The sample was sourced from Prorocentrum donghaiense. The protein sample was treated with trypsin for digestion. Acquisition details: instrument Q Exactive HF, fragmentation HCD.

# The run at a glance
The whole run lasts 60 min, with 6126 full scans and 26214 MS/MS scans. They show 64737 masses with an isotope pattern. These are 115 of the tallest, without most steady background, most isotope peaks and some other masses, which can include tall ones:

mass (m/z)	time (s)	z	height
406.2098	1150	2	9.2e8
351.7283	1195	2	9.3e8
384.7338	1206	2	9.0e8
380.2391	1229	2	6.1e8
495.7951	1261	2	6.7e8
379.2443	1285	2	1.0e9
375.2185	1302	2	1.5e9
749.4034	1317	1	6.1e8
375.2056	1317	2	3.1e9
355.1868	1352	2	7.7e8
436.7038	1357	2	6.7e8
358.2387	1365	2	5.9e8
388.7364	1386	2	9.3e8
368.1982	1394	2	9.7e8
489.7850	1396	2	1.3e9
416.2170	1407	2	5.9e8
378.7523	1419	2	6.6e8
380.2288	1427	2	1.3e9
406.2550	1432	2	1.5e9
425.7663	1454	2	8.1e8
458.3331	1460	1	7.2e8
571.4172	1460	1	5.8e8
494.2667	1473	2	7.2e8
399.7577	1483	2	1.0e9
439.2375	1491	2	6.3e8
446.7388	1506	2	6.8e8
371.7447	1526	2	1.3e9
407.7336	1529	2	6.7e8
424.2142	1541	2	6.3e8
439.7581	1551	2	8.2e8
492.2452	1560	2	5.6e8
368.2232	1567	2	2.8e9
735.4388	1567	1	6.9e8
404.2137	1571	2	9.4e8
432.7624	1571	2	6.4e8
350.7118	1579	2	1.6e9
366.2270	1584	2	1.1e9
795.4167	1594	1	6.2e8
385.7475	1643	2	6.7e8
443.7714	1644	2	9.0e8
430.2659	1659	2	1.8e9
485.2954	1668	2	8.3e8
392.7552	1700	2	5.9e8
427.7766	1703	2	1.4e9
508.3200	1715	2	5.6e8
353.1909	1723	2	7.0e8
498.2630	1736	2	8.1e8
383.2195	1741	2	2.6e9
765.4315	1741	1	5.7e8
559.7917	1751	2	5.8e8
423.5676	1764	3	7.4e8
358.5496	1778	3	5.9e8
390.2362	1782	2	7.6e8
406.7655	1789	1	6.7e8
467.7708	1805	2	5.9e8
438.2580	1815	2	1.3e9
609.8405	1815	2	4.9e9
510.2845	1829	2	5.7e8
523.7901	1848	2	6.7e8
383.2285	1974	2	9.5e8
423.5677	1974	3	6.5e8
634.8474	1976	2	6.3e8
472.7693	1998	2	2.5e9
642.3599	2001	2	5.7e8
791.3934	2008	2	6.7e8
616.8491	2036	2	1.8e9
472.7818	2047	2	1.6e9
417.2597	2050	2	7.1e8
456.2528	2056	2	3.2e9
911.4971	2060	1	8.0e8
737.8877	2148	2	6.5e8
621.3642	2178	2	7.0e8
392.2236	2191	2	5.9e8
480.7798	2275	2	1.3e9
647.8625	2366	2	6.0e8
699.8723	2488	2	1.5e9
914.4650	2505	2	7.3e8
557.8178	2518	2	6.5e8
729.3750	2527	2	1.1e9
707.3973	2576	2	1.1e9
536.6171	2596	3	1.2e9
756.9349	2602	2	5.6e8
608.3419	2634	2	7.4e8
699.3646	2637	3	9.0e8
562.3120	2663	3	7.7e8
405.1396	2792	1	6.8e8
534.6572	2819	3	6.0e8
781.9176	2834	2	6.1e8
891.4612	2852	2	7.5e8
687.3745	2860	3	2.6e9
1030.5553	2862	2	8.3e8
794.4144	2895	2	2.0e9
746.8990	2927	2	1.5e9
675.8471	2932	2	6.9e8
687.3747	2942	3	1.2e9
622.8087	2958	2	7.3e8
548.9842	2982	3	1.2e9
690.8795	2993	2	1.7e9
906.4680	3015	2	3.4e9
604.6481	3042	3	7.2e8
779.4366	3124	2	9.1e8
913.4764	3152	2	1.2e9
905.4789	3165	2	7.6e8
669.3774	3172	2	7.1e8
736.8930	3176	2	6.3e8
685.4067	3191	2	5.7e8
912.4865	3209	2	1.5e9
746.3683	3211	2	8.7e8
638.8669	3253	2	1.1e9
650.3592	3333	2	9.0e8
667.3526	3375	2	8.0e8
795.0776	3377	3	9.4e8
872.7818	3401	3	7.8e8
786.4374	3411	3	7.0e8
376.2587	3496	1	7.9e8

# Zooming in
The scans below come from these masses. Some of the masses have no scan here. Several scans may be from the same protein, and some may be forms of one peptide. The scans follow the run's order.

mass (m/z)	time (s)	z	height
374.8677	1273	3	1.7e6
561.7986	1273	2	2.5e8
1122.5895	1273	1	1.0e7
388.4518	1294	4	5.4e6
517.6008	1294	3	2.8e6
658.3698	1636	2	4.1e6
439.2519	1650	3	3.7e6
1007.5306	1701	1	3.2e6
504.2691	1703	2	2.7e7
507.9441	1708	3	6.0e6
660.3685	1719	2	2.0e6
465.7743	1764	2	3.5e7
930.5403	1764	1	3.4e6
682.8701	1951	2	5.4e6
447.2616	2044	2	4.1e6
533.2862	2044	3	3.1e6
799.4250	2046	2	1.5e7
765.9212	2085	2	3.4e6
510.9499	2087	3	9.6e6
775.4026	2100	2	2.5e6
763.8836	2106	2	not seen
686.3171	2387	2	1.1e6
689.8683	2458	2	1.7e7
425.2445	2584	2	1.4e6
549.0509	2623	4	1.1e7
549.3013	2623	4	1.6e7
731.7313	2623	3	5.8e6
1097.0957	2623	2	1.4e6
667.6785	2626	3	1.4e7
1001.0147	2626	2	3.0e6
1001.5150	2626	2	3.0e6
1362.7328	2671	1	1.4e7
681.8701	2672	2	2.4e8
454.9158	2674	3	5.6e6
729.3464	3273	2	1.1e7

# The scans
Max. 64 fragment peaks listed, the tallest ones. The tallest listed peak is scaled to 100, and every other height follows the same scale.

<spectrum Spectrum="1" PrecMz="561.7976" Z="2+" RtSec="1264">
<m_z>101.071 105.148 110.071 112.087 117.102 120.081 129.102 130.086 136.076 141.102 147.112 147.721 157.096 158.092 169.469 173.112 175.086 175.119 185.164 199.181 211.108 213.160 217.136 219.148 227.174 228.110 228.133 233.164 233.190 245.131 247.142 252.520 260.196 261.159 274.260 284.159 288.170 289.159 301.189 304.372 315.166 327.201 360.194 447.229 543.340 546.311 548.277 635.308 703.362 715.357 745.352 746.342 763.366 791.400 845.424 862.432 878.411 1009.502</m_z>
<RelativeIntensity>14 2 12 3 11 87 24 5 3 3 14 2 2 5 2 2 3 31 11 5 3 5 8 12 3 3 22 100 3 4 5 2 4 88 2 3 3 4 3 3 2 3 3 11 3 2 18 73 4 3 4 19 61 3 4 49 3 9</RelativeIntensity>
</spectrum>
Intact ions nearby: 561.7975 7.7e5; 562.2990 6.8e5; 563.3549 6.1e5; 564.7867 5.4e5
Best hit: LFVQSTSANR
Estimated confidence: firm, 99%
Source protein: Ankyrin repeat domain-containing protein (PCOR1329_LOCUS1235, A0ABN9PAE2, Prorocentrum cordatum)
Assignments: 175.119 y1, 289.159 y2, 360.194 y3, 447.229 y4, 548.277 y5, 635.308 y6, 763.366 y7, 862.432 y8, 1009.502 y9, 261.159 b2, 158.092 y1-NH3, 745.352 y7-H2O, 746.342 y7-NH3, 233.164 a2, 219.148 FV-CO internal, 228.133 VQ internal, 247.142 FV internal, 315.166 VQS internal, 101.071 immonium Q, 112.087 immonium R-NH3, 120.081 immonium F

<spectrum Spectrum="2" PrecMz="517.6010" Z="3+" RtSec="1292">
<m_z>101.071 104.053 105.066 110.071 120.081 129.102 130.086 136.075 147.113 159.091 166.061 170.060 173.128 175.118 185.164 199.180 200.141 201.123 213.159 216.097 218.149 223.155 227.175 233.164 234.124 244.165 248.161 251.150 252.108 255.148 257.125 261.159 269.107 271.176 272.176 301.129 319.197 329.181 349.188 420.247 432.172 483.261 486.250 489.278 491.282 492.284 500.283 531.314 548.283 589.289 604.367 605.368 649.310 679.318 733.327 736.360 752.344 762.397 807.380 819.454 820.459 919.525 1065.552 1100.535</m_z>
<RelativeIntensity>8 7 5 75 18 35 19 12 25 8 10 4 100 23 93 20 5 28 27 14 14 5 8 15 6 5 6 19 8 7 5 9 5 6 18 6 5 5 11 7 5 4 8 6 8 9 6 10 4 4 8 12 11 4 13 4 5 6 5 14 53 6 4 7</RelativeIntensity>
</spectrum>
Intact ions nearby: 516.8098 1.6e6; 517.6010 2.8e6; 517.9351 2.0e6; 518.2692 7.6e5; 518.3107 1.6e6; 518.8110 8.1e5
Best hit: SLLHNSHLYHMAK
Estimated confidence: firm, 99%
Source protein: Dihydrolipoyl dehydrogenase (PCOR1329_LOCUS62344, A0ABN9VY94, Prorocentrum cordatum)
Assignments: 147.113 y1, 218.149 y2, 349.188 y3, 486.250 y4, 649.310 y5, 762.397 y6, 1100.535 y9, 201.123 b2, 1065.552 b9, 129.102 y1-H2O, 130.086 y1-NH3, 548.283 b5-NH3, 173.128 a2, 432.172 YHM internal, 104.053 immonium M, 110.071 immonium H, 136.075 immonium Y

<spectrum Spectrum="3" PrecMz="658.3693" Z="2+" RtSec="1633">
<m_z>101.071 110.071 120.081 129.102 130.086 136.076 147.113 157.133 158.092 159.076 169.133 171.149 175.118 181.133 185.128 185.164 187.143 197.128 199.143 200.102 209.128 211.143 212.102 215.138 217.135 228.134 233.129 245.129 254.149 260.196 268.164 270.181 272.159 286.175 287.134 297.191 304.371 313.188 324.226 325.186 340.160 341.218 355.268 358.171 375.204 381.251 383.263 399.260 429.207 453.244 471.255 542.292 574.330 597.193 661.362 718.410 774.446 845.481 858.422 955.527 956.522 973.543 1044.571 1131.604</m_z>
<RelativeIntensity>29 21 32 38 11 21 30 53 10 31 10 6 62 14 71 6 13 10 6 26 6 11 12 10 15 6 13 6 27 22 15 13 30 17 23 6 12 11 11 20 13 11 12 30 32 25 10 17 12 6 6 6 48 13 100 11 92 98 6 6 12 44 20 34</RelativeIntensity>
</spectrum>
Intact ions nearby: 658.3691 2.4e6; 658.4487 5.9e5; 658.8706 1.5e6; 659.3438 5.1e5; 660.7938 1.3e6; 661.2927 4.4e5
Best hit: IASAQALSGTGALR
Estimated confidence: fair, 75%
Assignments: 175.118 y1, 574.330 y6, 661.362 y7, 774.446 y8, 845.481 y9, 973.543 y10, 1044.571 y11, 1131.604 y12, 185.128 b2, 272.159 b3, 471.255 b5, 542.292 b6, 158.092 y1-NH3, 955.527 y10-H2O, 956.522 y10-NH3, 254.149 b3-H2O, 325.186 b4-H2O, 453.244 b5-H2O, 157.133 a2, 159.076 AS internal, 200.102 AQ internal, 287.134 SAQ internal, 313.188 QAL internal, 358.171 ASAQ internal, 101.071 immonium Q

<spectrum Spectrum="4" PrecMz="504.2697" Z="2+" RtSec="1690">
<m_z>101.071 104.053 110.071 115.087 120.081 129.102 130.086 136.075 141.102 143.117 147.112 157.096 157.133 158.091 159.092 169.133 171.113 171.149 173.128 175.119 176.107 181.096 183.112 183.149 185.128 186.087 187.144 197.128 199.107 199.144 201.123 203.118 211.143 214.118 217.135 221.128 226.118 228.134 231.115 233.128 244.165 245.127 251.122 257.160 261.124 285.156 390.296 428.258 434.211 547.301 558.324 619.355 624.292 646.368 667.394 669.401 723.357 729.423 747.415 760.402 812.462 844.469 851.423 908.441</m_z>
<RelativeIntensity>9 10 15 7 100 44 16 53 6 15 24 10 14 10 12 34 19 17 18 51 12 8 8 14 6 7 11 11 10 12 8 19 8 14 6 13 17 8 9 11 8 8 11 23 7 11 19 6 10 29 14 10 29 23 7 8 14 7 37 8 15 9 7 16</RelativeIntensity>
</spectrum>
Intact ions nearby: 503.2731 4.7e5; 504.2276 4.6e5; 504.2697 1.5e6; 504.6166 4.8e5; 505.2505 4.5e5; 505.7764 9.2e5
Best hit: YPTVIMQR
Estimated confidence: firm, 99%
Source protein: Thioredoxin domain-containing protein (PCOR1329_LOCUS72077, A0ABN9X3G2, Prorocentrum cordatum)
Assignments: 175.119 y1, 547.301 y4, 646.368 y5, 747.415 y6, 844.469 y7, 261.124 b2, 158.091 y1-NH3, 233.128 a2, 101.071 immonium Q, 104.053 immonium M, 136.075 immonium Y

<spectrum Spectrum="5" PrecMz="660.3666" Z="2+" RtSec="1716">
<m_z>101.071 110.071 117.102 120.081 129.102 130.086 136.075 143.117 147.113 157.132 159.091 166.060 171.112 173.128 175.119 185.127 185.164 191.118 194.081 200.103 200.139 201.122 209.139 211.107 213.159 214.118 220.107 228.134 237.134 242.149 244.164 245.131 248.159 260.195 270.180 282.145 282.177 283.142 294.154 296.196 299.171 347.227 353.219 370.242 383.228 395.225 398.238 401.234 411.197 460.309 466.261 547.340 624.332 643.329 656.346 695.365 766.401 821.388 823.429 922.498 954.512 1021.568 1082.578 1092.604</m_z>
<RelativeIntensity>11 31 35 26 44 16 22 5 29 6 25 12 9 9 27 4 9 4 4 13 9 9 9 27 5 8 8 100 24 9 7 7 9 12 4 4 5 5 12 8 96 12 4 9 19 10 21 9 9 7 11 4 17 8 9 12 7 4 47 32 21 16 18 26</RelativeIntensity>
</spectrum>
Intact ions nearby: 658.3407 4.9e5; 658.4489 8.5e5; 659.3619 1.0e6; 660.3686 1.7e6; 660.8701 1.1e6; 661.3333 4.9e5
Best hit: VQAVVGAAGTAFTK
Estimated confidence: firm, 99%
Source protein: Uncharacterized protein (PCOR1329_LOCUS69123, A0ABN9WNS2, Prorocentrum cordatum)
Assignments: 147.113 y1, 248.159 y2, 395.225 y3, 466.261 y4, 624.332 y6, 695.365 y7, 766.401 y8, 823.429 y9, 922.498 y10, 1021.568 y11, 1092.604 y12, 228.134 b2, 299.171 b3, 398.238 b4, 129.102 y1-H2O, 130.086 y1-NH3, 211.107 b2-NH3, 282.145 b3-NH3, 200.139 a2, 370.242 a4, 143.117 AV-CO internal, 171.112 AV internal, 200.103 QA internal, 270.180 AVV internal, 101.071 immonium Q, 120.081 immonium F

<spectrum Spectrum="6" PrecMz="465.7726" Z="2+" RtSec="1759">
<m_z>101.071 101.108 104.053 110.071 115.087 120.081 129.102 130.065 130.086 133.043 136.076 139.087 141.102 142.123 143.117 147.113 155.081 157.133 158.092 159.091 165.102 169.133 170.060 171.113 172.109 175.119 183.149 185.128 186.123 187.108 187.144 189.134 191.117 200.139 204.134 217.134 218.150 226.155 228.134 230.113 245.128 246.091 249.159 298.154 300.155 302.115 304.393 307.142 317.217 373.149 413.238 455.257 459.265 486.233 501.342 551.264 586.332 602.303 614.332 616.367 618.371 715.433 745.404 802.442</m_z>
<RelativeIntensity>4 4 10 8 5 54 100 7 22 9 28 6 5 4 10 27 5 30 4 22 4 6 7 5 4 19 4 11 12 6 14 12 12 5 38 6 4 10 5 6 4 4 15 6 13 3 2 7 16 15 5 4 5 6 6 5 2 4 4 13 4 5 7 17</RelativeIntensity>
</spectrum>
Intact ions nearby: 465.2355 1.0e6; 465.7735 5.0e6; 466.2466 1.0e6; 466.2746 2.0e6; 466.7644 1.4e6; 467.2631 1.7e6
Best hit: KWDALLGK
Estimated confidence: firm, 99%
Source protein: Peptidyl-prolyl cis-trans isomerase (PCOR1329_LOCUS39790, A0ABN9TJU8, Prorocentrum cordatum)
Assignments: 147.113 y1, 204.134 y2, 317.217 y3, 501.342 y5, 616.367 y6, 802.442 y7, 614.332 b5, 129.102 y1-H2O, 130.086 y1-NH3, 186.123 y2-H2O, 187.108 y2-NH3, 298.154 b2-NH3, 101.108 a1, 586.332 a5, 300.155 DAL internal, 373.149 WDA internal, 413.238 DALL internal, 486.233 WDAL internal, 159.091 immonium W

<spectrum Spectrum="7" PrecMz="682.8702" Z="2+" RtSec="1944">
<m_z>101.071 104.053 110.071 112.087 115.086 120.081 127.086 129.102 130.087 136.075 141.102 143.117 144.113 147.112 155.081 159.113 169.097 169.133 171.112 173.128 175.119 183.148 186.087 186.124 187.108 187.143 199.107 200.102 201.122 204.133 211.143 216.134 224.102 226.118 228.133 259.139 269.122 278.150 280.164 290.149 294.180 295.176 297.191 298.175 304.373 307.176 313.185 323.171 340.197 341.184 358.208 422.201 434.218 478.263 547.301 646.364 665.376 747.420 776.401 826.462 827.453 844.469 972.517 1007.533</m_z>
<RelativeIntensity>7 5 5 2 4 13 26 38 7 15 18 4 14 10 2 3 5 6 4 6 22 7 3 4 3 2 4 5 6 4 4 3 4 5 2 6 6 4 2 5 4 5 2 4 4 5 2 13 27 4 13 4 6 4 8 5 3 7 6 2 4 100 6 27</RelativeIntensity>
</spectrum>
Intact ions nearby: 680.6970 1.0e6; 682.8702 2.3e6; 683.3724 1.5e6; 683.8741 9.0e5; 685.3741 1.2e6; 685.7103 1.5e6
Compared with scan 4, the neutral mass is about 357.20 Da heavier. Shared peaks include scan 4's y1, y4, y5, y6 and y7.
Best hit: VSK(carb)YPTVIMQR
Estimated confidence: good, 90%
Source protein: Thioredoxin domain-containing protein (PCOR1329_LOCUS72077, A0ABN9X3G2, Prorocentrum cordatum)
Assignments: 175.119 y1, 434.218 y3, 547.301 y4, 646.364 y5, 747.420 y6, 844.469 y7, 1007.533 y8, 187.108 b2, 358.208 b3, 826.462 y7-H2O, 169.097 b2-H2O, 340.197 b3-H2O, 341.184 b3-NH3, 159.113 a2, 171.112 PT-CO internal, 173.128 TV-CO internal, 199.107 PT internal, 201.122 TV internal, 259.139 SK(carb) internal, 280.164 PTV-H2O internal, 298.175 PTV internal, 422.201 SK(carb)Y internal, 101.071 immonium Q, 104.053 immonium M, 112.087 immonium R-NH3, 136.075 immonium Y

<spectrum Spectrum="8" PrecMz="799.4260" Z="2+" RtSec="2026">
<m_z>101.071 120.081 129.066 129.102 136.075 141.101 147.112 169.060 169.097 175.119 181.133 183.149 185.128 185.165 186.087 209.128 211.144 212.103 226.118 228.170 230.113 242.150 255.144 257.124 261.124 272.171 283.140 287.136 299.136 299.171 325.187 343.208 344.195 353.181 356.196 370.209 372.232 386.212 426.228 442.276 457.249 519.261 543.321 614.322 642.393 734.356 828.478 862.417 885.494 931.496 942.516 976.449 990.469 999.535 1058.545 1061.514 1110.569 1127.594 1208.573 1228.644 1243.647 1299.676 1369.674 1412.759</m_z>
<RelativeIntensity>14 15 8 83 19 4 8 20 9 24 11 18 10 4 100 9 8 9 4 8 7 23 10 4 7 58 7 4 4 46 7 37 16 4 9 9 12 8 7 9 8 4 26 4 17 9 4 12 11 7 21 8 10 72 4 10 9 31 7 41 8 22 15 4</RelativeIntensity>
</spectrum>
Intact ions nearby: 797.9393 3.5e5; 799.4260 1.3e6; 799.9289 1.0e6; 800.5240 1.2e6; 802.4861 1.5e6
Best hit: GQLATQGGGWVTVAPR
Estimated confidence: firm, 99%
Source protein: Uncharacterized protein (PCOR1329_LOCUS34936, A0ABN9T368, Prorocentrum cordatum)
Assignments: 175.119 y1, 272.171 y2, 343.208 y3, 442.276 y4, 543.321 y5, 642.393 y6, 828.478 y7, 885.494 y8, 942.516 y9, 999.535 y10, 1127.594 y11, 1228.644 y12, 1299.676 y13, 1412.759 y14, 186.087 b2, 299.171 b3, 370.209 b4, 255.144 y2-NH3, 1110.569 y11-NH3, 169.060 b2-NH3, 353.181 b4-NH3, 141.101 AP-CO internal, 169.097 AP internal, 185.128 LA internal, 212.103 TQ-H2O internal, 230.113 TQ internal, 242.150 QL internal, 287.136 TQG internal, 101.071 immonium Q

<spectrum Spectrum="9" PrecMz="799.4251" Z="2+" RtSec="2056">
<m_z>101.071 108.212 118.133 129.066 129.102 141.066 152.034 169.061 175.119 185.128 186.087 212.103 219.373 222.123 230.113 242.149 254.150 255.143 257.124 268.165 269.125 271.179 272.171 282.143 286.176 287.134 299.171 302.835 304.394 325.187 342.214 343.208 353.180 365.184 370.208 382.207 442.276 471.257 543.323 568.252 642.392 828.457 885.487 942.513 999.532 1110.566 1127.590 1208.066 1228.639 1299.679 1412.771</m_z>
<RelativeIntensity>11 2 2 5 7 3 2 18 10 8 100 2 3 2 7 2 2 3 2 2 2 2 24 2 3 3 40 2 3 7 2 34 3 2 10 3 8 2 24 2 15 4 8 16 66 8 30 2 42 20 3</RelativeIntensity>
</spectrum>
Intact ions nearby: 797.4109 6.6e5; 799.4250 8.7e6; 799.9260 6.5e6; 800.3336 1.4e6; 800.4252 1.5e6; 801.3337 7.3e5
The same precursor as scan 8. The peaks in common include scan 8's y6, y8, y9, y10, y11, y12, y13 and y14.
Best hit: GQLATQGGGWVTVAPR
Estimated confidence: firm, 99%
Source protein: Uncharacterized protein (PCOR1329_LOCUS34936, A0ABN9T368, Prorocentrum cordatum)
Assignments: 175.119 y1, 272.171 y2, 343.208 y3, 442.276 y4, 543.323 y5, 642.392 y6, 885.487 y8, 942.513 y9, 999.532 y10, 1127.590 y11, 1228.639 y12, 1299.679 y13, 1412.771 y14, 186.087 b2, 299.171 b3, 370.208 b4, 471.257 b5, 255.143 y2-NH3, 1110.566 y11-NH3, 169.061 b2-NH3, 282.143 b3-NH3, 353.180 b4-NH3, 271.179 a3, 342.214 a4, 185.128 LA internal, 212.103 TQ-H2O internal, 230.113 TQ internal, 242.149 QL internal, 268.165 VAP internal, 269.125 TQG-H2O internal, 286.176 LAT internal, 287.134 TQG internal, 101.071 immonium Q

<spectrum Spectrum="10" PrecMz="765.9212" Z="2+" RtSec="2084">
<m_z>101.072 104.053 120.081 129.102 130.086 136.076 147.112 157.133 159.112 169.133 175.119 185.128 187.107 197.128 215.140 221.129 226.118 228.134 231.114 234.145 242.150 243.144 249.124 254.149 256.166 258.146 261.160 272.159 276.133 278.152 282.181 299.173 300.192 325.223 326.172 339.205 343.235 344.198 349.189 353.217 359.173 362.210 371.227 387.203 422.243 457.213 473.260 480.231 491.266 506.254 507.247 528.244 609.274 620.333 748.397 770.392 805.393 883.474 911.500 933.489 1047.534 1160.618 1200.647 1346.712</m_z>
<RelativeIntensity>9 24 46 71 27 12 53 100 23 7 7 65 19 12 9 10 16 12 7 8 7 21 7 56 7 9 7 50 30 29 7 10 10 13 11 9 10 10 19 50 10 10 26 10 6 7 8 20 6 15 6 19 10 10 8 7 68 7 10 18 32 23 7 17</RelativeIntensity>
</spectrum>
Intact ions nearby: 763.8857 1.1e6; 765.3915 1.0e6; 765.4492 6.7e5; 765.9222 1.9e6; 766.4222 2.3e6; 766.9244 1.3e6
Best hit: AISVLNKPVEMAMK
Estimated confidence: firm, 99%
Source protein: Uncharacterized protein (PCOR1329_LOCUS51612, A0ABN9UWC9, Prorocentrum cordatum)
Assignments: 147.112 y1, 278.152 y2, 349.189 y3, 480.231 y4, 609.274 y5, 805.393 y7, 933.489 y8, 1047.534 y9, 1160.618 y10, 1346.712 y12, 185.128 b2, 272.159 b3, 371.227 b4, 129.102 y1-H2O, 130.086 y1-NH3, 254.149 b3-H2O, 353.217 b4-H2O, 157.133 a2, 343.235 a4, 159.112 SV-CO internal, 169.133 PV-CO internal, 187.107 SV internal, 197.128 PV internal, 228.134 LN internal, 243.144 NK internal, 282.181 ISV-H2O internal, 300.192 ISV internal, 325.223 KPV internal, 326.172 PVE internal, 457.213 PVEM internal, 528.244 PVEMA internal, 104.053 immonium M

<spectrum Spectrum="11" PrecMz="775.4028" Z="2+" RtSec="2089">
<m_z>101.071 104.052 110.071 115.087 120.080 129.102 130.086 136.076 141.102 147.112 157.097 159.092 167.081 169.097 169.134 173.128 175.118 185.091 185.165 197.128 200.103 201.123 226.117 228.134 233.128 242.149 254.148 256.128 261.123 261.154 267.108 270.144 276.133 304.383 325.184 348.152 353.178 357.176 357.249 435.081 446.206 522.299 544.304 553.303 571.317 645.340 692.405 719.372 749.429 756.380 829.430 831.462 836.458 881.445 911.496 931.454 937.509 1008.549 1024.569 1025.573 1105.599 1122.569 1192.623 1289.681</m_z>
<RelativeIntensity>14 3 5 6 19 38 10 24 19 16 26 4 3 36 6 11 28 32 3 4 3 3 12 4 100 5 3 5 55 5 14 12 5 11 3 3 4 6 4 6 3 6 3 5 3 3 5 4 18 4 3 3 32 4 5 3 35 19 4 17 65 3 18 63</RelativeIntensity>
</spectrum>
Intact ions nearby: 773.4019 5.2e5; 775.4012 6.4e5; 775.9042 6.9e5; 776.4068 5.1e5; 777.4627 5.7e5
Best hit: PYPSPATSGGIYAIR
Estimated confidence: firm, 99%
Source protein: Glycosyltransferase 2-like domain-containing protein (PCOR1329_LOCUS56444, A0ABN9VBD1, Prorocentrum cordatum)
Assignments: 175.118 y1, 522.299 y4, 692.405 y6, 749.429 y7, 836.458 y8, 937.509 y9, 1008.549 y10, 1105.599 y11, 553.303 y11²⁺, 1192.623 y12, 1289.681 y13, 645.340 y13²⁺, 261.123 b2, 544.304 y11-H2O²⁺, 233.128 a2, 141.102 PA-CO internal, 157.097 PS-CO internal, 167.081 PS-H2O internal, 169.097 PA internal, 185.091 PS internal, 228.134 GGI internal, 256.128 SPA internal, 270.144 PAT internal, 348.152 YPS internal, 353.178 PSPA internal, 357.176 SPAT internal, 136.076 immonium Y

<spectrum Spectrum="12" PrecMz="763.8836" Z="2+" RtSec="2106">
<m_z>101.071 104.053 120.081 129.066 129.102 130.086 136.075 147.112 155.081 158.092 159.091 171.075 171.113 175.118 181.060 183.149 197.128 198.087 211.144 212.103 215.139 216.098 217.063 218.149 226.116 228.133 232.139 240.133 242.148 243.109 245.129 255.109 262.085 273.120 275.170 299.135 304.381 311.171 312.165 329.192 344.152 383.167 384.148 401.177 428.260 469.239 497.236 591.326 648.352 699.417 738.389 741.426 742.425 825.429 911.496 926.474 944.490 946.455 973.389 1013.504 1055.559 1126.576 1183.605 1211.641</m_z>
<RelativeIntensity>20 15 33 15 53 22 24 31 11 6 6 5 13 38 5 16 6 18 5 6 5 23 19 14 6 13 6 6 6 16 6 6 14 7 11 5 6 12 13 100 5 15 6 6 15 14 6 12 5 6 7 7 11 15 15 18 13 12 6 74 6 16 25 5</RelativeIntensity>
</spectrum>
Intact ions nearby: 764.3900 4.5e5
Best hit: AGNTGISTSFYVPGR
Estimated confidence: firm, 99%
Source protein: RNA helicase (PCOR1329_LOCUS47250, A0ABN9UDF6, Prorocentrum cordatum)
Assignments: 175.118 y1, 232.139 y2, 329.192 y3, 428.260 y4, 591.326 y5, 738.389 y6, 825.429 y7, 926.474 y8, 1013.504 y9, 1126.576 y10, 1183.605 y11, 129.066 b2, 243.109 b3, 344.152 b4, 401.177 b5, 158.092 y1-NH3, 312.165 y3-NH3, 383.167 b5-H2O, 384.148 b5-NH3, 497.236 b6-NH3, 101.071 a2, 155.081 PG internal, 171.113 GI internal, 197.128 VP internal, 198.087 NT-H2O internal, 216.098 NT internal, 255.109 GNT-H2O internal, 273.120 GNT internal, 120.081 immonium F, 136.075 immonium Y

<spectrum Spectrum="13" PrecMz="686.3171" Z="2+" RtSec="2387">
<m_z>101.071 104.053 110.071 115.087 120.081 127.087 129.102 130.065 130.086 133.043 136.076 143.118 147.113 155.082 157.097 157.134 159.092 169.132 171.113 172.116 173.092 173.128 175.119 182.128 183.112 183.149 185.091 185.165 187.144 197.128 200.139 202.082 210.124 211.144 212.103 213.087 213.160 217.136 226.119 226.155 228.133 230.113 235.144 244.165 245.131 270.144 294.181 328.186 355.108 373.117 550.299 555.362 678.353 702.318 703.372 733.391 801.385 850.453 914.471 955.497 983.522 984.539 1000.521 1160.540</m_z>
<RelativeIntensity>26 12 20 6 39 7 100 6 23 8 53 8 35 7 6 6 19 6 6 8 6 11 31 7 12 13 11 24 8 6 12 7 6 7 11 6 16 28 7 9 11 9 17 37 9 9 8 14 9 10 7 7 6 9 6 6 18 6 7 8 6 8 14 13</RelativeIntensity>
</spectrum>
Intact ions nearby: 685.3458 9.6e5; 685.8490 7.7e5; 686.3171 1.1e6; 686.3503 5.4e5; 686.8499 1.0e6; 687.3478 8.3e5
Best hit: no confident match

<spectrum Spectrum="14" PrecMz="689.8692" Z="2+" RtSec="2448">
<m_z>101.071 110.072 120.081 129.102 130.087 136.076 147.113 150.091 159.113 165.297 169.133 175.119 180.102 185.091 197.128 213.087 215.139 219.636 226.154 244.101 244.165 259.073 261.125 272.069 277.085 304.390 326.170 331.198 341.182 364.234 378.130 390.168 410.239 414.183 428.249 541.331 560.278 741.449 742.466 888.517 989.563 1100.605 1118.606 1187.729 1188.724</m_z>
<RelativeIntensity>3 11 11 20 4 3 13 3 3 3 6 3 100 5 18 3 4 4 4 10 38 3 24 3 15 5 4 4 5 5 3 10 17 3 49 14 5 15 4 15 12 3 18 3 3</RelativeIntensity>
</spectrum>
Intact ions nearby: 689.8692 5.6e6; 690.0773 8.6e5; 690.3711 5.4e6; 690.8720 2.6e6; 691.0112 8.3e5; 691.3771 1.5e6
Best hit: IM(ox)ETFSIIPSPK
Estimated confidence: firm, 99%
Source protein: Tubulin alpha chain (PCOR1329_LOCUS55363, A0ABN9V7E1, Prorocentrum cordatum)
Assignments: 147.113 y1, 244.165 y2, 331.198 y3, 428.249 y4, 541.331 y5, 741.449 y7, 888.517 y8, 989.563 y9, 1118.606 y10, 261.125 b2, 390.168 b3, 129.102 y1-H2O, 130.087 y1-NH3, 226.154 y2-H2O, 410.239 y4-H2O, 1100.605 y10-H2O, 197.128 b2-CH4SO, 326.170 b3-CH4SO, 185.091 PS internal, 259.073 M(ox)E-H2O internal, 277.085 M(ox)E internal, 378.130 M(ox)ET internal, 120.081 immonium F

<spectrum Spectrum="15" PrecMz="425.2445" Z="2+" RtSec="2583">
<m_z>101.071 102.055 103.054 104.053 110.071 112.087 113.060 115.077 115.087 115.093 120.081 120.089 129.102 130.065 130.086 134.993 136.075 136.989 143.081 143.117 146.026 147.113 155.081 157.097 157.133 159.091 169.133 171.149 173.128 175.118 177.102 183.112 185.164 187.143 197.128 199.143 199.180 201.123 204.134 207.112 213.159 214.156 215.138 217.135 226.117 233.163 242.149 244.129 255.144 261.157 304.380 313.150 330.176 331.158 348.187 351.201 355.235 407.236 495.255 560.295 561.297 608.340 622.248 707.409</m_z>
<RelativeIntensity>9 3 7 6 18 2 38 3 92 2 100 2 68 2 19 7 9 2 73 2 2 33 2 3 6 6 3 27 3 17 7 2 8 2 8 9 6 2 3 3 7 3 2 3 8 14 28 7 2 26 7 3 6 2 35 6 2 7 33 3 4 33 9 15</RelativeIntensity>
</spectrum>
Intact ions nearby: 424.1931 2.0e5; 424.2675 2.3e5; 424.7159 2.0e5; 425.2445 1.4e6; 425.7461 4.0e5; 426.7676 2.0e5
Best hit: (carb)-VVLFSNK
Estimated confidence: good, 90%
Source protein: Thioredoxin domain-containing protein (PCOR1329_LOCUS72077, A0ABN9X3G2, Prorocentrum cordatum)
Assignments: 147.113 y1, 261.157 y2, 348.187 y3, 495.255 y4, 608.340 y5, 707.409 y6, 143.081 b1, 242.149 b2, 355.235 b3, 129.102 y1-H2O, 130.086 y1-NH3, 244.129 y2-NH3, 330.176 y3-H2O, 331.158 y3-NH3, 115.087 a1, 214.156 a2, 185.164 VL-CO internal, 213.159 VL internal, 120.081 immonium F

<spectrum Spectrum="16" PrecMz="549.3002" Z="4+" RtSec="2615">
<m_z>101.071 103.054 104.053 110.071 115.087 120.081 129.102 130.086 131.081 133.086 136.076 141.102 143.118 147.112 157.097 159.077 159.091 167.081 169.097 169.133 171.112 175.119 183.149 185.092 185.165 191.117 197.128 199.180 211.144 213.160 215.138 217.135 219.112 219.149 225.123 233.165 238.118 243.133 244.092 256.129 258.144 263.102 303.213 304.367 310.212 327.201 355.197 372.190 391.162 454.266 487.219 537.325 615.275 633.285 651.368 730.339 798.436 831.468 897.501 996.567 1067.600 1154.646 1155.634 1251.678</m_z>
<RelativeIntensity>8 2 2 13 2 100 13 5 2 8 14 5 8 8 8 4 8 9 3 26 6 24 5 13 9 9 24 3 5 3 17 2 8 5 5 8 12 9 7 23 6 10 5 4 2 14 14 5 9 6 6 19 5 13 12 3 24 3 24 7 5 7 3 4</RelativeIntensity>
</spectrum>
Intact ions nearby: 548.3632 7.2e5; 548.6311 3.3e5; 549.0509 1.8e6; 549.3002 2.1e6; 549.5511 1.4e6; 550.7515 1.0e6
Best hit: ELFDQPVLPSAVVFNPHKR via the M+1 peak
Estimated confidence: firm, 99%
Source protein: Thioredoxin domain-containing protein (PCOR1329_LOCUS72077, A0ABN9X3G2, Prorocentrum cordatum)
Assignments: 175.119 y1, 303.213 y2, 537.325 y4, 651.368 y5, 798.436 y6, 897.501 y7, 996.567 y8, 1067.600 y9, 1154.646 y10, 1251.678 y11, 243.133 b2, 633.285 b5, 730.339 b6, 225.123 b2-H2O, 372.190 b3-H2O, 487.219 b4-H2O, 615.275 b5-H2O, 215.138 a2, 131.081 SA-CO internal, 143.118 AV-CO internal, 157.097 PS-CO internal, 159.077 SA internal, 167.081 PS-H2O internal, 169.133 PV-CO internal, 171.112 AV internal, 183.149 LP-CO internal, 185.092 PS internal, 185.165 VL-CO internal, 197.128 PV internal, 211.144 LP internal, 213.160 VL internal, 238.118 PSA-H2O internal, 244.092 DQ internal, 256.129 PSA internal, 258.144 SAV internal, 263.102 FD internal, 310.212 PVL internal, 355.197 PSAV internal, 391.162 FDQ internal, 454.266 PSAVV internal, 101.071 immonium Q, 110.071 immonium H, 120.081 immonium F

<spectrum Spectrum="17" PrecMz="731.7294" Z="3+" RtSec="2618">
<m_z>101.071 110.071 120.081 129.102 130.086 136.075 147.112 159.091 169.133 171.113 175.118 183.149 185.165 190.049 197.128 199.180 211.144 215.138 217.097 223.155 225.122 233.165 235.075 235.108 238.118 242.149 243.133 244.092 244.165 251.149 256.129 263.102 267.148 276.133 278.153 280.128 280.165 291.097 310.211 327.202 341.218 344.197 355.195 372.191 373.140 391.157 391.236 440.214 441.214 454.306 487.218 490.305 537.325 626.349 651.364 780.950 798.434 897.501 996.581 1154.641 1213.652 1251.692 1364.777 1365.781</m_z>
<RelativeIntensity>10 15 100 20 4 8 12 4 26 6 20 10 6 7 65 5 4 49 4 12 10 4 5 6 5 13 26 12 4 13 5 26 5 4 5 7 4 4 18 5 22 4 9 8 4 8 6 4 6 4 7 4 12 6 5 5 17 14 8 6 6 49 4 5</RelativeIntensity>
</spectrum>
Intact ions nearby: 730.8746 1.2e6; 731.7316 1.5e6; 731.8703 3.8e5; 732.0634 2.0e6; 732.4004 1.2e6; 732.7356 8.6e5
Best hit: ELFDQPVLPSAVVFNPHKR
Estimated confidence: firm, 99%
Source protein: Thioredoxin domain-containing protein (PCOR1329_LOCUS72077, A0ABN9X3G2, Prorocentrum cordatum)
Assignments: 175.118 y1, 537.325 y4, 651.364 y5, 798.434 y6, 897.501 y7, 1154.641 y10, 1251.692 y11, 626.349 y11²⁺, 1364.777 y12, 780.950 y14²⁺, 243.133 b2, 225.122 b2-H2O, 372.191 b3-H2O, 487.218 b4-H2O, 215.138 a2, 169.133 PV-CO internal, 171.113 AV internal, 183.149 LP-CO internal, 197.128 PV internal, 211.144 LP internal, 235.108 FD-CO internal, 238.118 PSA-H2O internal, 244.092 DQ internal, 256.129 PSA internal, 263.102 FD internal, 310.211 PVL internal, 355.195 PSAV internal, 391.157 FDQ internal, 440.214 DQPV internal, 101.071 immonium Q, 110.071 immonium H, 120.081 immonium F, 1365.781 y12+i

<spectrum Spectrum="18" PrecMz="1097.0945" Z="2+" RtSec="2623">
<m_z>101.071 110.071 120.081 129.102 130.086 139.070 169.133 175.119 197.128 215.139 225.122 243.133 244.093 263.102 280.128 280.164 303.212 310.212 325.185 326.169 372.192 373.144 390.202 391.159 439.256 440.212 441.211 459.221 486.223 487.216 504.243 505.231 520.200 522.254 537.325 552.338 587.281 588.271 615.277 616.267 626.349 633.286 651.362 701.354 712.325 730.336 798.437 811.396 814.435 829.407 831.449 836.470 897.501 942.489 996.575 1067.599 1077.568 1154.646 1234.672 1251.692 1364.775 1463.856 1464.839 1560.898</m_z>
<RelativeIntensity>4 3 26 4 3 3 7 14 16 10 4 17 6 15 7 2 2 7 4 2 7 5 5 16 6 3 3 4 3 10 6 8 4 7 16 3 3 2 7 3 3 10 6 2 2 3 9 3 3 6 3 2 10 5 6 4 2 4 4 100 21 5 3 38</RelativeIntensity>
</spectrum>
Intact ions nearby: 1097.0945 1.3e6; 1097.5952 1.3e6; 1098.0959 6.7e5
Same neutral mass as scan 17, at another charge and at about the same time. The peaks in common include scan 17's y4, y5, y6, y7, y10, y11, y11²⁺ and y12.
Best hit: ELFDQPVLPSAVVFNPHKR
Estimated confidence: firm, 99%
Source protein: Thioredoxin domain-containing protein (PCOR1329_LOCUS72077, A0ABN9X3G2, Prorocentrum cordatum)
Assignments: 175.119 y1, 303.212 y2, 537.325 y4, 651.362 y5, 798.437 y6, 897.501 y7, 996.575 y8, 1067.599 y9, 1154.646 y10, 1251.692 y11, 626.349 y11²⁺, 1364.775 y12, 1463.856 y13, 1560.898 y14, 243.133 b2, 390.202 b3, 505.231 b4, 633.286 b5, 730.336 b6, 829.407 b7, 942.489 b8, 1234.672 y11-NH3, 836.470 y15-NH3²⁺, 225.122 b2-H2O, 372.192 b3-H2O, 487.216 b4-H2O, 615.277 b5-H2O, 616.267 b5-NH3, 712.325 b6-H2O, 811.396 b7-H2O, 215.139 a2, 169.133 PV-CO internal, 197.128 PV internal, 244.093 DQ internal, 263.102 FD internal, 310.212 PVL internal, 325.185 QPV internal, 391.159 FDQ internal, 440.212 DQPV internal, 504.243 LFDQ internal, 101.071 immonium Q, 110.071 immonium H, 120.081 immonium F

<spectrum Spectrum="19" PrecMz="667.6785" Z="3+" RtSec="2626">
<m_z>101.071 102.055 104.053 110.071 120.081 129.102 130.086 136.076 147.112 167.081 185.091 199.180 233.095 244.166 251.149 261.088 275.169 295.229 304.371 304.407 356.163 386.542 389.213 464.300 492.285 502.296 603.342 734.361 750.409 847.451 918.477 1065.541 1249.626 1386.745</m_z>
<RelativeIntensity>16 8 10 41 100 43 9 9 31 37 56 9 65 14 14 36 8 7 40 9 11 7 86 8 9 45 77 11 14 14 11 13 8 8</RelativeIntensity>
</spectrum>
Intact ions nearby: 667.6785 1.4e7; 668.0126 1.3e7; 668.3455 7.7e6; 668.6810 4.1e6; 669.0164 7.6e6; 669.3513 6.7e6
Best hit: EMLLQHLASNNFTIGGQK
Estimated confidence: good, 90%
Source protein: Ankyrin repeat domain-containing protein (PCOR1329_LOCUS1235, A0ABN9PAE2, Prorocentrum cordatum)
Assignments: 147.112 y1, 275.169 y2, 389.213 y4, 502.296 y5, 603.342 y6, 750.409 y7, 261.088 b2, 129.102 y1-H2O, 130.086 y1-NH3, 356.163 b3-H2O, 734.361 b6-H2O, 847.451 b7-H2O, 918.477 b8-H2O, 102.055 a1, 233.095 a2, 251.149 HL internal, 101.071 immonium Q, 104.053 immonium M, 110.071 immonium H, 120.081 immonium F

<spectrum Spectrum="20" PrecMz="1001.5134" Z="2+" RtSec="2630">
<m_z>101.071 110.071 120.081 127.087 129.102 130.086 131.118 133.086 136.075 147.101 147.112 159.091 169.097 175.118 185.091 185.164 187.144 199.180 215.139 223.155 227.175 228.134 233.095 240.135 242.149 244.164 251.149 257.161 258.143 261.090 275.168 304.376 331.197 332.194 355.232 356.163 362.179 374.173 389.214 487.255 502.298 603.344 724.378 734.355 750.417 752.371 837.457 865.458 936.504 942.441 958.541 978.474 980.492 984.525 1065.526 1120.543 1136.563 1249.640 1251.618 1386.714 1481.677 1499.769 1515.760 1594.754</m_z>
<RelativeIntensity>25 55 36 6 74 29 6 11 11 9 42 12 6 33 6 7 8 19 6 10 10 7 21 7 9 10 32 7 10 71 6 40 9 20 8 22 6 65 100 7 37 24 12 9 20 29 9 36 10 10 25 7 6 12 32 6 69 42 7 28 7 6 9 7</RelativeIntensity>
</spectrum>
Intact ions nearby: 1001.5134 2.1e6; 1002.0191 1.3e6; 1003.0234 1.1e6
Best hit: EMLLQHLASNNFTIGGQK via the M+1 peak
Estimated confidence: firm, 99%
Source protein: Ankyrin repeat domain-containing protein (PCOR1329_LOCUS1235, A0ABN9PAE2, Prorocentrum cordatum)
Assignments: 147.112 y1, 275.168 y2, 332.194 y3, 389.214 y4, 502.298 y5, 603.344 y6, 750.417 y7, 1065.526 y10, 1136.563 y11, 1249.640 y12, 1386.714 y13, 261.090 b2, 374.173 b3, 487.255 b4, 752.371 b6, 865.458 b7, 936.504 b8, 1251.618 b11, 129.102 y1-H2O, 130.086 y1-NH3, 257.161 y2-H2O, 258.143 y2-NH3, 356.163 b3-H2O, 734.355 b6-H2O, 1120.543 b10-NH3, 233.095 a2, 724.378 a6, 187.144 TI-CO internal, 199.180 LL-CO internal, 215.139 TI internal, 223.155 HL-CO internal, 227.175 LL internal, 228.134 IGG internal, 242.149 LQ internal, 251.149 HL internal, 355.232 LLQ internal, 101.071 immonium Q, 110.071 immonium H, 120.081 immonium F

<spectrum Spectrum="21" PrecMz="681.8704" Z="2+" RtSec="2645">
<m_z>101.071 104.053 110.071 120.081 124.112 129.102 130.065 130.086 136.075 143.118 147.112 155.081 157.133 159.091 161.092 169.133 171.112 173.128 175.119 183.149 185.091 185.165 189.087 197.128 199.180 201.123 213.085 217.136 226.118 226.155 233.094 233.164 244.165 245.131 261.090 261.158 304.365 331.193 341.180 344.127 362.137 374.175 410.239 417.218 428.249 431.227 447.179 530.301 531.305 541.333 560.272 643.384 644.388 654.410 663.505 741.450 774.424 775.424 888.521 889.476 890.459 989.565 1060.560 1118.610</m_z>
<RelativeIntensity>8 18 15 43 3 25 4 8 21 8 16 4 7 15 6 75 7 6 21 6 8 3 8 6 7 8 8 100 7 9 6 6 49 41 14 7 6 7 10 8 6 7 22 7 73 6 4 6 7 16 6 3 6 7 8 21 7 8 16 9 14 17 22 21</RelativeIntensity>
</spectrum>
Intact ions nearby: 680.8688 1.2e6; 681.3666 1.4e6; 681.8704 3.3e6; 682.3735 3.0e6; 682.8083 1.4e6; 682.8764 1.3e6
Relative to scan 14, this peptide measures about 16.00 Da lighter. Recurring here: scan 14's y2, y3, y4, y5, y7, y8, y9 and y10. Moved by the same mass: scan 14's b2 to 245.131, b3 to 374.175.
Best hit: IMETFSIIPSPK
Estimated confidence: firm, 99%
Source protein: Tubulin alpha chain (PCOR1329_LOCUS55363, A0ABN9V7E1, Prorocentrum cordatum)
Assignments: 147.112 y1, 244.165 y2, 331.193 y3, 428.249 y4, 541.333 y5, 654.410 y6, 741.450 y7, 888.521 y8, 989.565 y9, 1118.610 y10, 245.131 b2, 374.175 b3, 129.102 y1-H2O, 130.086 y1-NH3, 226.155 y2-H2O, 410.239 y4-H2O, 217.136 a2, 173.128 SI-CO internal, 185.091 PS internal, 201.123 SI internal, 233.094 ME-CO internal, 261.090 ME internal, 344.127 MET-H2O internal, 362.137 MET internal, 104.053 immonium M, 120.081 immonium F

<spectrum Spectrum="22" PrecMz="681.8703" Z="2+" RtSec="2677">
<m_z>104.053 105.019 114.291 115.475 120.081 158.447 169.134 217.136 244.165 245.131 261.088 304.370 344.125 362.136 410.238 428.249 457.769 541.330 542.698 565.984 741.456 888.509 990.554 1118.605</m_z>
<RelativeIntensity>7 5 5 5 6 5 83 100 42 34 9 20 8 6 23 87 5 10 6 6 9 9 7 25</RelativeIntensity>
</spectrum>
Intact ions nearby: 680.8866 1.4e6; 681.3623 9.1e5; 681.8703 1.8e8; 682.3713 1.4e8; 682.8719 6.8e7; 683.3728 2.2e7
Same precursor as scan 21. The peaks in common include scan 21's b2, y2, y4, y5, y7, y8 and y10.
Best hit: IMETFSIIPSPK
Estimated confidence: firm, 99%
Source protein: Tubulin alpha chain (PCOR1329_LOCUS55363, A0ABN9V7E1, Prorocentrum cordatum)
Assignments: 244.165 y2, 428.249 y4, 541.330 y5, 741.456 y7, 888.509 y8, 1118.605 y10, 245.131 b2, 410.238 y4-H2O, 217.136 a2, 261.088 ME internal, 344.125 MET-H2O internal, 362.136 MET internal, 104.053 immonium M, 120.081 immonium F

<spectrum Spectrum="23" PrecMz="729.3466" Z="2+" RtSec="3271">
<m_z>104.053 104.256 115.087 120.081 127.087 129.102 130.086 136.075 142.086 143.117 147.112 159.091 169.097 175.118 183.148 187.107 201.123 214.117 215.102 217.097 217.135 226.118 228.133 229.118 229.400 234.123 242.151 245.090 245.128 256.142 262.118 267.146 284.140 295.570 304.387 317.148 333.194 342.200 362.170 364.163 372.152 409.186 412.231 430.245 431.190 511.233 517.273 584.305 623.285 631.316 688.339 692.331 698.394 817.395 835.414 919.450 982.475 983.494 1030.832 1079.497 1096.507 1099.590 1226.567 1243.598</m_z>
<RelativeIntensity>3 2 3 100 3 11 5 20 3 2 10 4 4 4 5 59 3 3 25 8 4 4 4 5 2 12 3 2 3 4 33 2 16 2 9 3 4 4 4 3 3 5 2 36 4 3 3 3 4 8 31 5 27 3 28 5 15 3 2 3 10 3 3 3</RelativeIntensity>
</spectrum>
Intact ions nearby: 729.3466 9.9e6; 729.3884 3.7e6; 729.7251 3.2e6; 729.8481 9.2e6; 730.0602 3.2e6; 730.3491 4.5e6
Best hit: DVFNFFGGGSPWK
Estimated confidence: firm, 99%
Source protein: magnesium chelatase (PCOR1329_LOCUS52228, A0ABN9UXJ9, Prorocentrum cordatum)
Assignments: 147.112 y1, 333.194 y2, 430.245 y3, 517.273 y4, 631.316 y6, 688.339 y7, 835.414 y8, 982.475 y9, 1096.507 y10, 1243.598 y11, 215.102 b2, 362.170 b3, 623.285 b5, 129.102 y1-H2O, 130.086 y1-NH3, 412.231 y3-H2O, 817.395 y8-H2O, 1079.497 y10-NH3, 1226.567 y11-NH3, 187.107 a2, 234.123 FN-CO internal, 256.142 PW-CO internal, 262.118 FN internal, 284.140 PW internal, 409.186 FNF internal, 120.081 immonium F, 159.091 immonium W

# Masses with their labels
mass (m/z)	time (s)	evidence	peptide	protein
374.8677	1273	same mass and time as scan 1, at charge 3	LFVQSTSANR	Ankyrin repeat domain-containing protein (A0ABN9PAE2)
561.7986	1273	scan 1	LFVQSTSANR	Ankyrin repeat domain-containing protein (A0ABN9PAE2)
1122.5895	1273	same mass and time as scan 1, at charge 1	LFVQSTSANR	Ankyrin repeat domain-containing protein (A0ABN9PAE2)
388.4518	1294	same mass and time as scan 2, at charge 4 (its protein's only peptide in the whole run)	SLLHNSHLYHMAK	Dihydrolipoyl dehydrogenase (A0ABN9VY94) (rests on one peptide)
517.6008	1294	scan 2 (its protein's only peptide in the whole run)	SLLHNSHLYHMAK	Dihydrolipoyl dehydrogenase (A0ABN9VY94) (rests on one peptide)
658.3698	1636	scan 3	IASAQALSGTGALR (uncertain)	-
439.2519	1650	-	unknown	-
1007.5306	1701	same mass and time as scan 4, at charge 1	YPTVIMQR	Thioredoxin domain-containing protein (A0ABN9X3G2)
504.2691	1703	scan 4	YPTVIMQR	Thioredoxin domain-containing protein (A0ABN9X3G2)
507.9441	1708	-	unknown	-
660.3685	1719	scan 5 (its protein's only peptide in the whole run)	VQAVVGAAGTAFTK	Uncharacterized protein (A0ABN9WNS2) (rests on one peptide)
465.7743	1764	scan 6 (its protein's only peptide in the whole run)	KWDALLGK	Peptidyl-prolyl cis-trans isomerase (A0ABN9TJU8) (rests on one peptide)
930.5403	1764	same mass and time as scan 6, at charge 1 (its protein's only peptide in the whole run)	KWDALLGK	Peptidyl-prolyl cis-trans isomerase (A0ABN9TJU8) (rests on one peptide)
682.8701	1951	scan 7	VSK(carb)YPTVIMQR	Thioredoxin domain-containing protein (A0ABN9X3G2)
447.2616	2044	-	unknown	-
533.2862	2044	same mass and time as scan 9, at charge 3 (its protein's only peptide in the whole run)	GQLATQGGGWVTVAPR	Uncharacterized protein (A0ABN9T368) (rests on one peptide)
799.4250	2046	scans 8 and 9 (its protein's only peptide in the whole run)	GQLATQGGGWVTVAPR	Uncharacterized protein (A0ABN9T368) (rests on one peptide)
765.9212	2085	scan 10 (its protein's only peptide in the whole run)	AISVLNKPVEMAMK	Uncharacterized protein (A0ABN9UWC9) (rests on one peptide)
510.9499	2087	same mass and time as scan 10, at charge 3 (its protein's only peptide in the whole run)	AISVLNKPVEMAMK	Uncharacterized protein (A0ABN9UWC9) (rests on one peptide)
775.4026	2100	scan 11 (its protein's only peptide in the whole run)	PYPSPATSGGIYAIR	Glycosyltransferase 2-like domain-containing protein (A0ABN9VBD1) (rests on one peptide)
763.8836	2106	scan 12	AGNTGISTSFYVPGR	RNA helicase (A0ABN9UDF6)
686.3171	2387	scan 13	unknown	-
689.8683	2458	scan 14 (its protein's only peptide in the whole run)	IM(ox)ETFSIIPSPK	Tubulin alpha chain (A0ABN9V7E1) (rests on one peptide)
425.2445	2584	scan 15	(carb)-VVLFSNK	Thioredoxin domain-containing protein (A0ABN9X3G2)
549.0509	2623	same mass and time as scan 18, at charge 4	ELFDQPVLPSAVVFNPHKR	Thioredoxin domain-containing protein (A0ABN9X3G2)
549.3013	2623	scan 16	ELFDQPVLPSAVVFNPHKR via the M+1 peak	Thioredoxin domain-containing protein (A0ABN9X3G2)
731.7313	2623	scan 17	ELFDQPVLPSAVVFNPHKR	Thioredoxin domain-containing protein (A0ABN9X3G2)
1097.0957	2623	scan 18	ELFDQPVLPSAVVFNPHKR	Thioredoxin domain-containing protein (A0ABN9X3G2)
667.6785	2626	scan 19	EMLLQHLASNNFTIGGQK	Ankyrin repeat domain-containing protein (A0ABN9PAE2)
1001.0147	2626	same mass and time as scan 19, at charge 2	EMLLQHLASNNFTIGGQK	Ankyrin repeat domain-containing protein (A0ABN9PAE2)
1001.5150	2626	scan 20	EMLLQHLASNNFTIGGQK via the M+1 peak	Ankyrin repeat domain-containing protein (A0ABN9PAE2)
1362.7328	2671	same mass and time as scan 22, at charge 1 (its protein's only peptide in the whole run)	IMETFSIIPSPK	Tubulin alpha chain (A0ABN9V7E1) (rests on one peptide)
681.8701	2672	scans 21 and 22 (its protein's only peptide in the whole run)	IMETFSIIPSPK	Tubulin alpha chain (A0ABN9V7E1) (rests on one peptide)
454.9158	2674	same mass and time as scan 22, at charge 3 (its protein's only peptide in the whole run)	IMETFSIIPSPK	Tubulin alpha chain (A0ABN9V7E1) (rests on one peptide)
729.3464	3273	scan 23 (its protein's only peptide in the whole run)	DVFNFFGGGSPWK	magnesium chelatase (A0ABN9UXJ9) (rests on one peptide)

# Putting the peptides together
- Scans 1, 19 and 20: 2 peptides of Ankyrin repeat domain-containing protein (PCOR1329_LOCUS1235, A0ABN9PAE2, Prorocentrum cordatum). These scans cover residues 4-21 and 46-55 of its 182 residues.
- Scans 4, 7, 15, 16, 17 and 18: 4 peptides of Thioredoxin domain-containing protein (PCOR1329_LOCUS72077, A0ABN9X3G2, Prorocentrum cordatum). These scans cover residues 55-61, 99-109 and 235-253 of its 333 residues.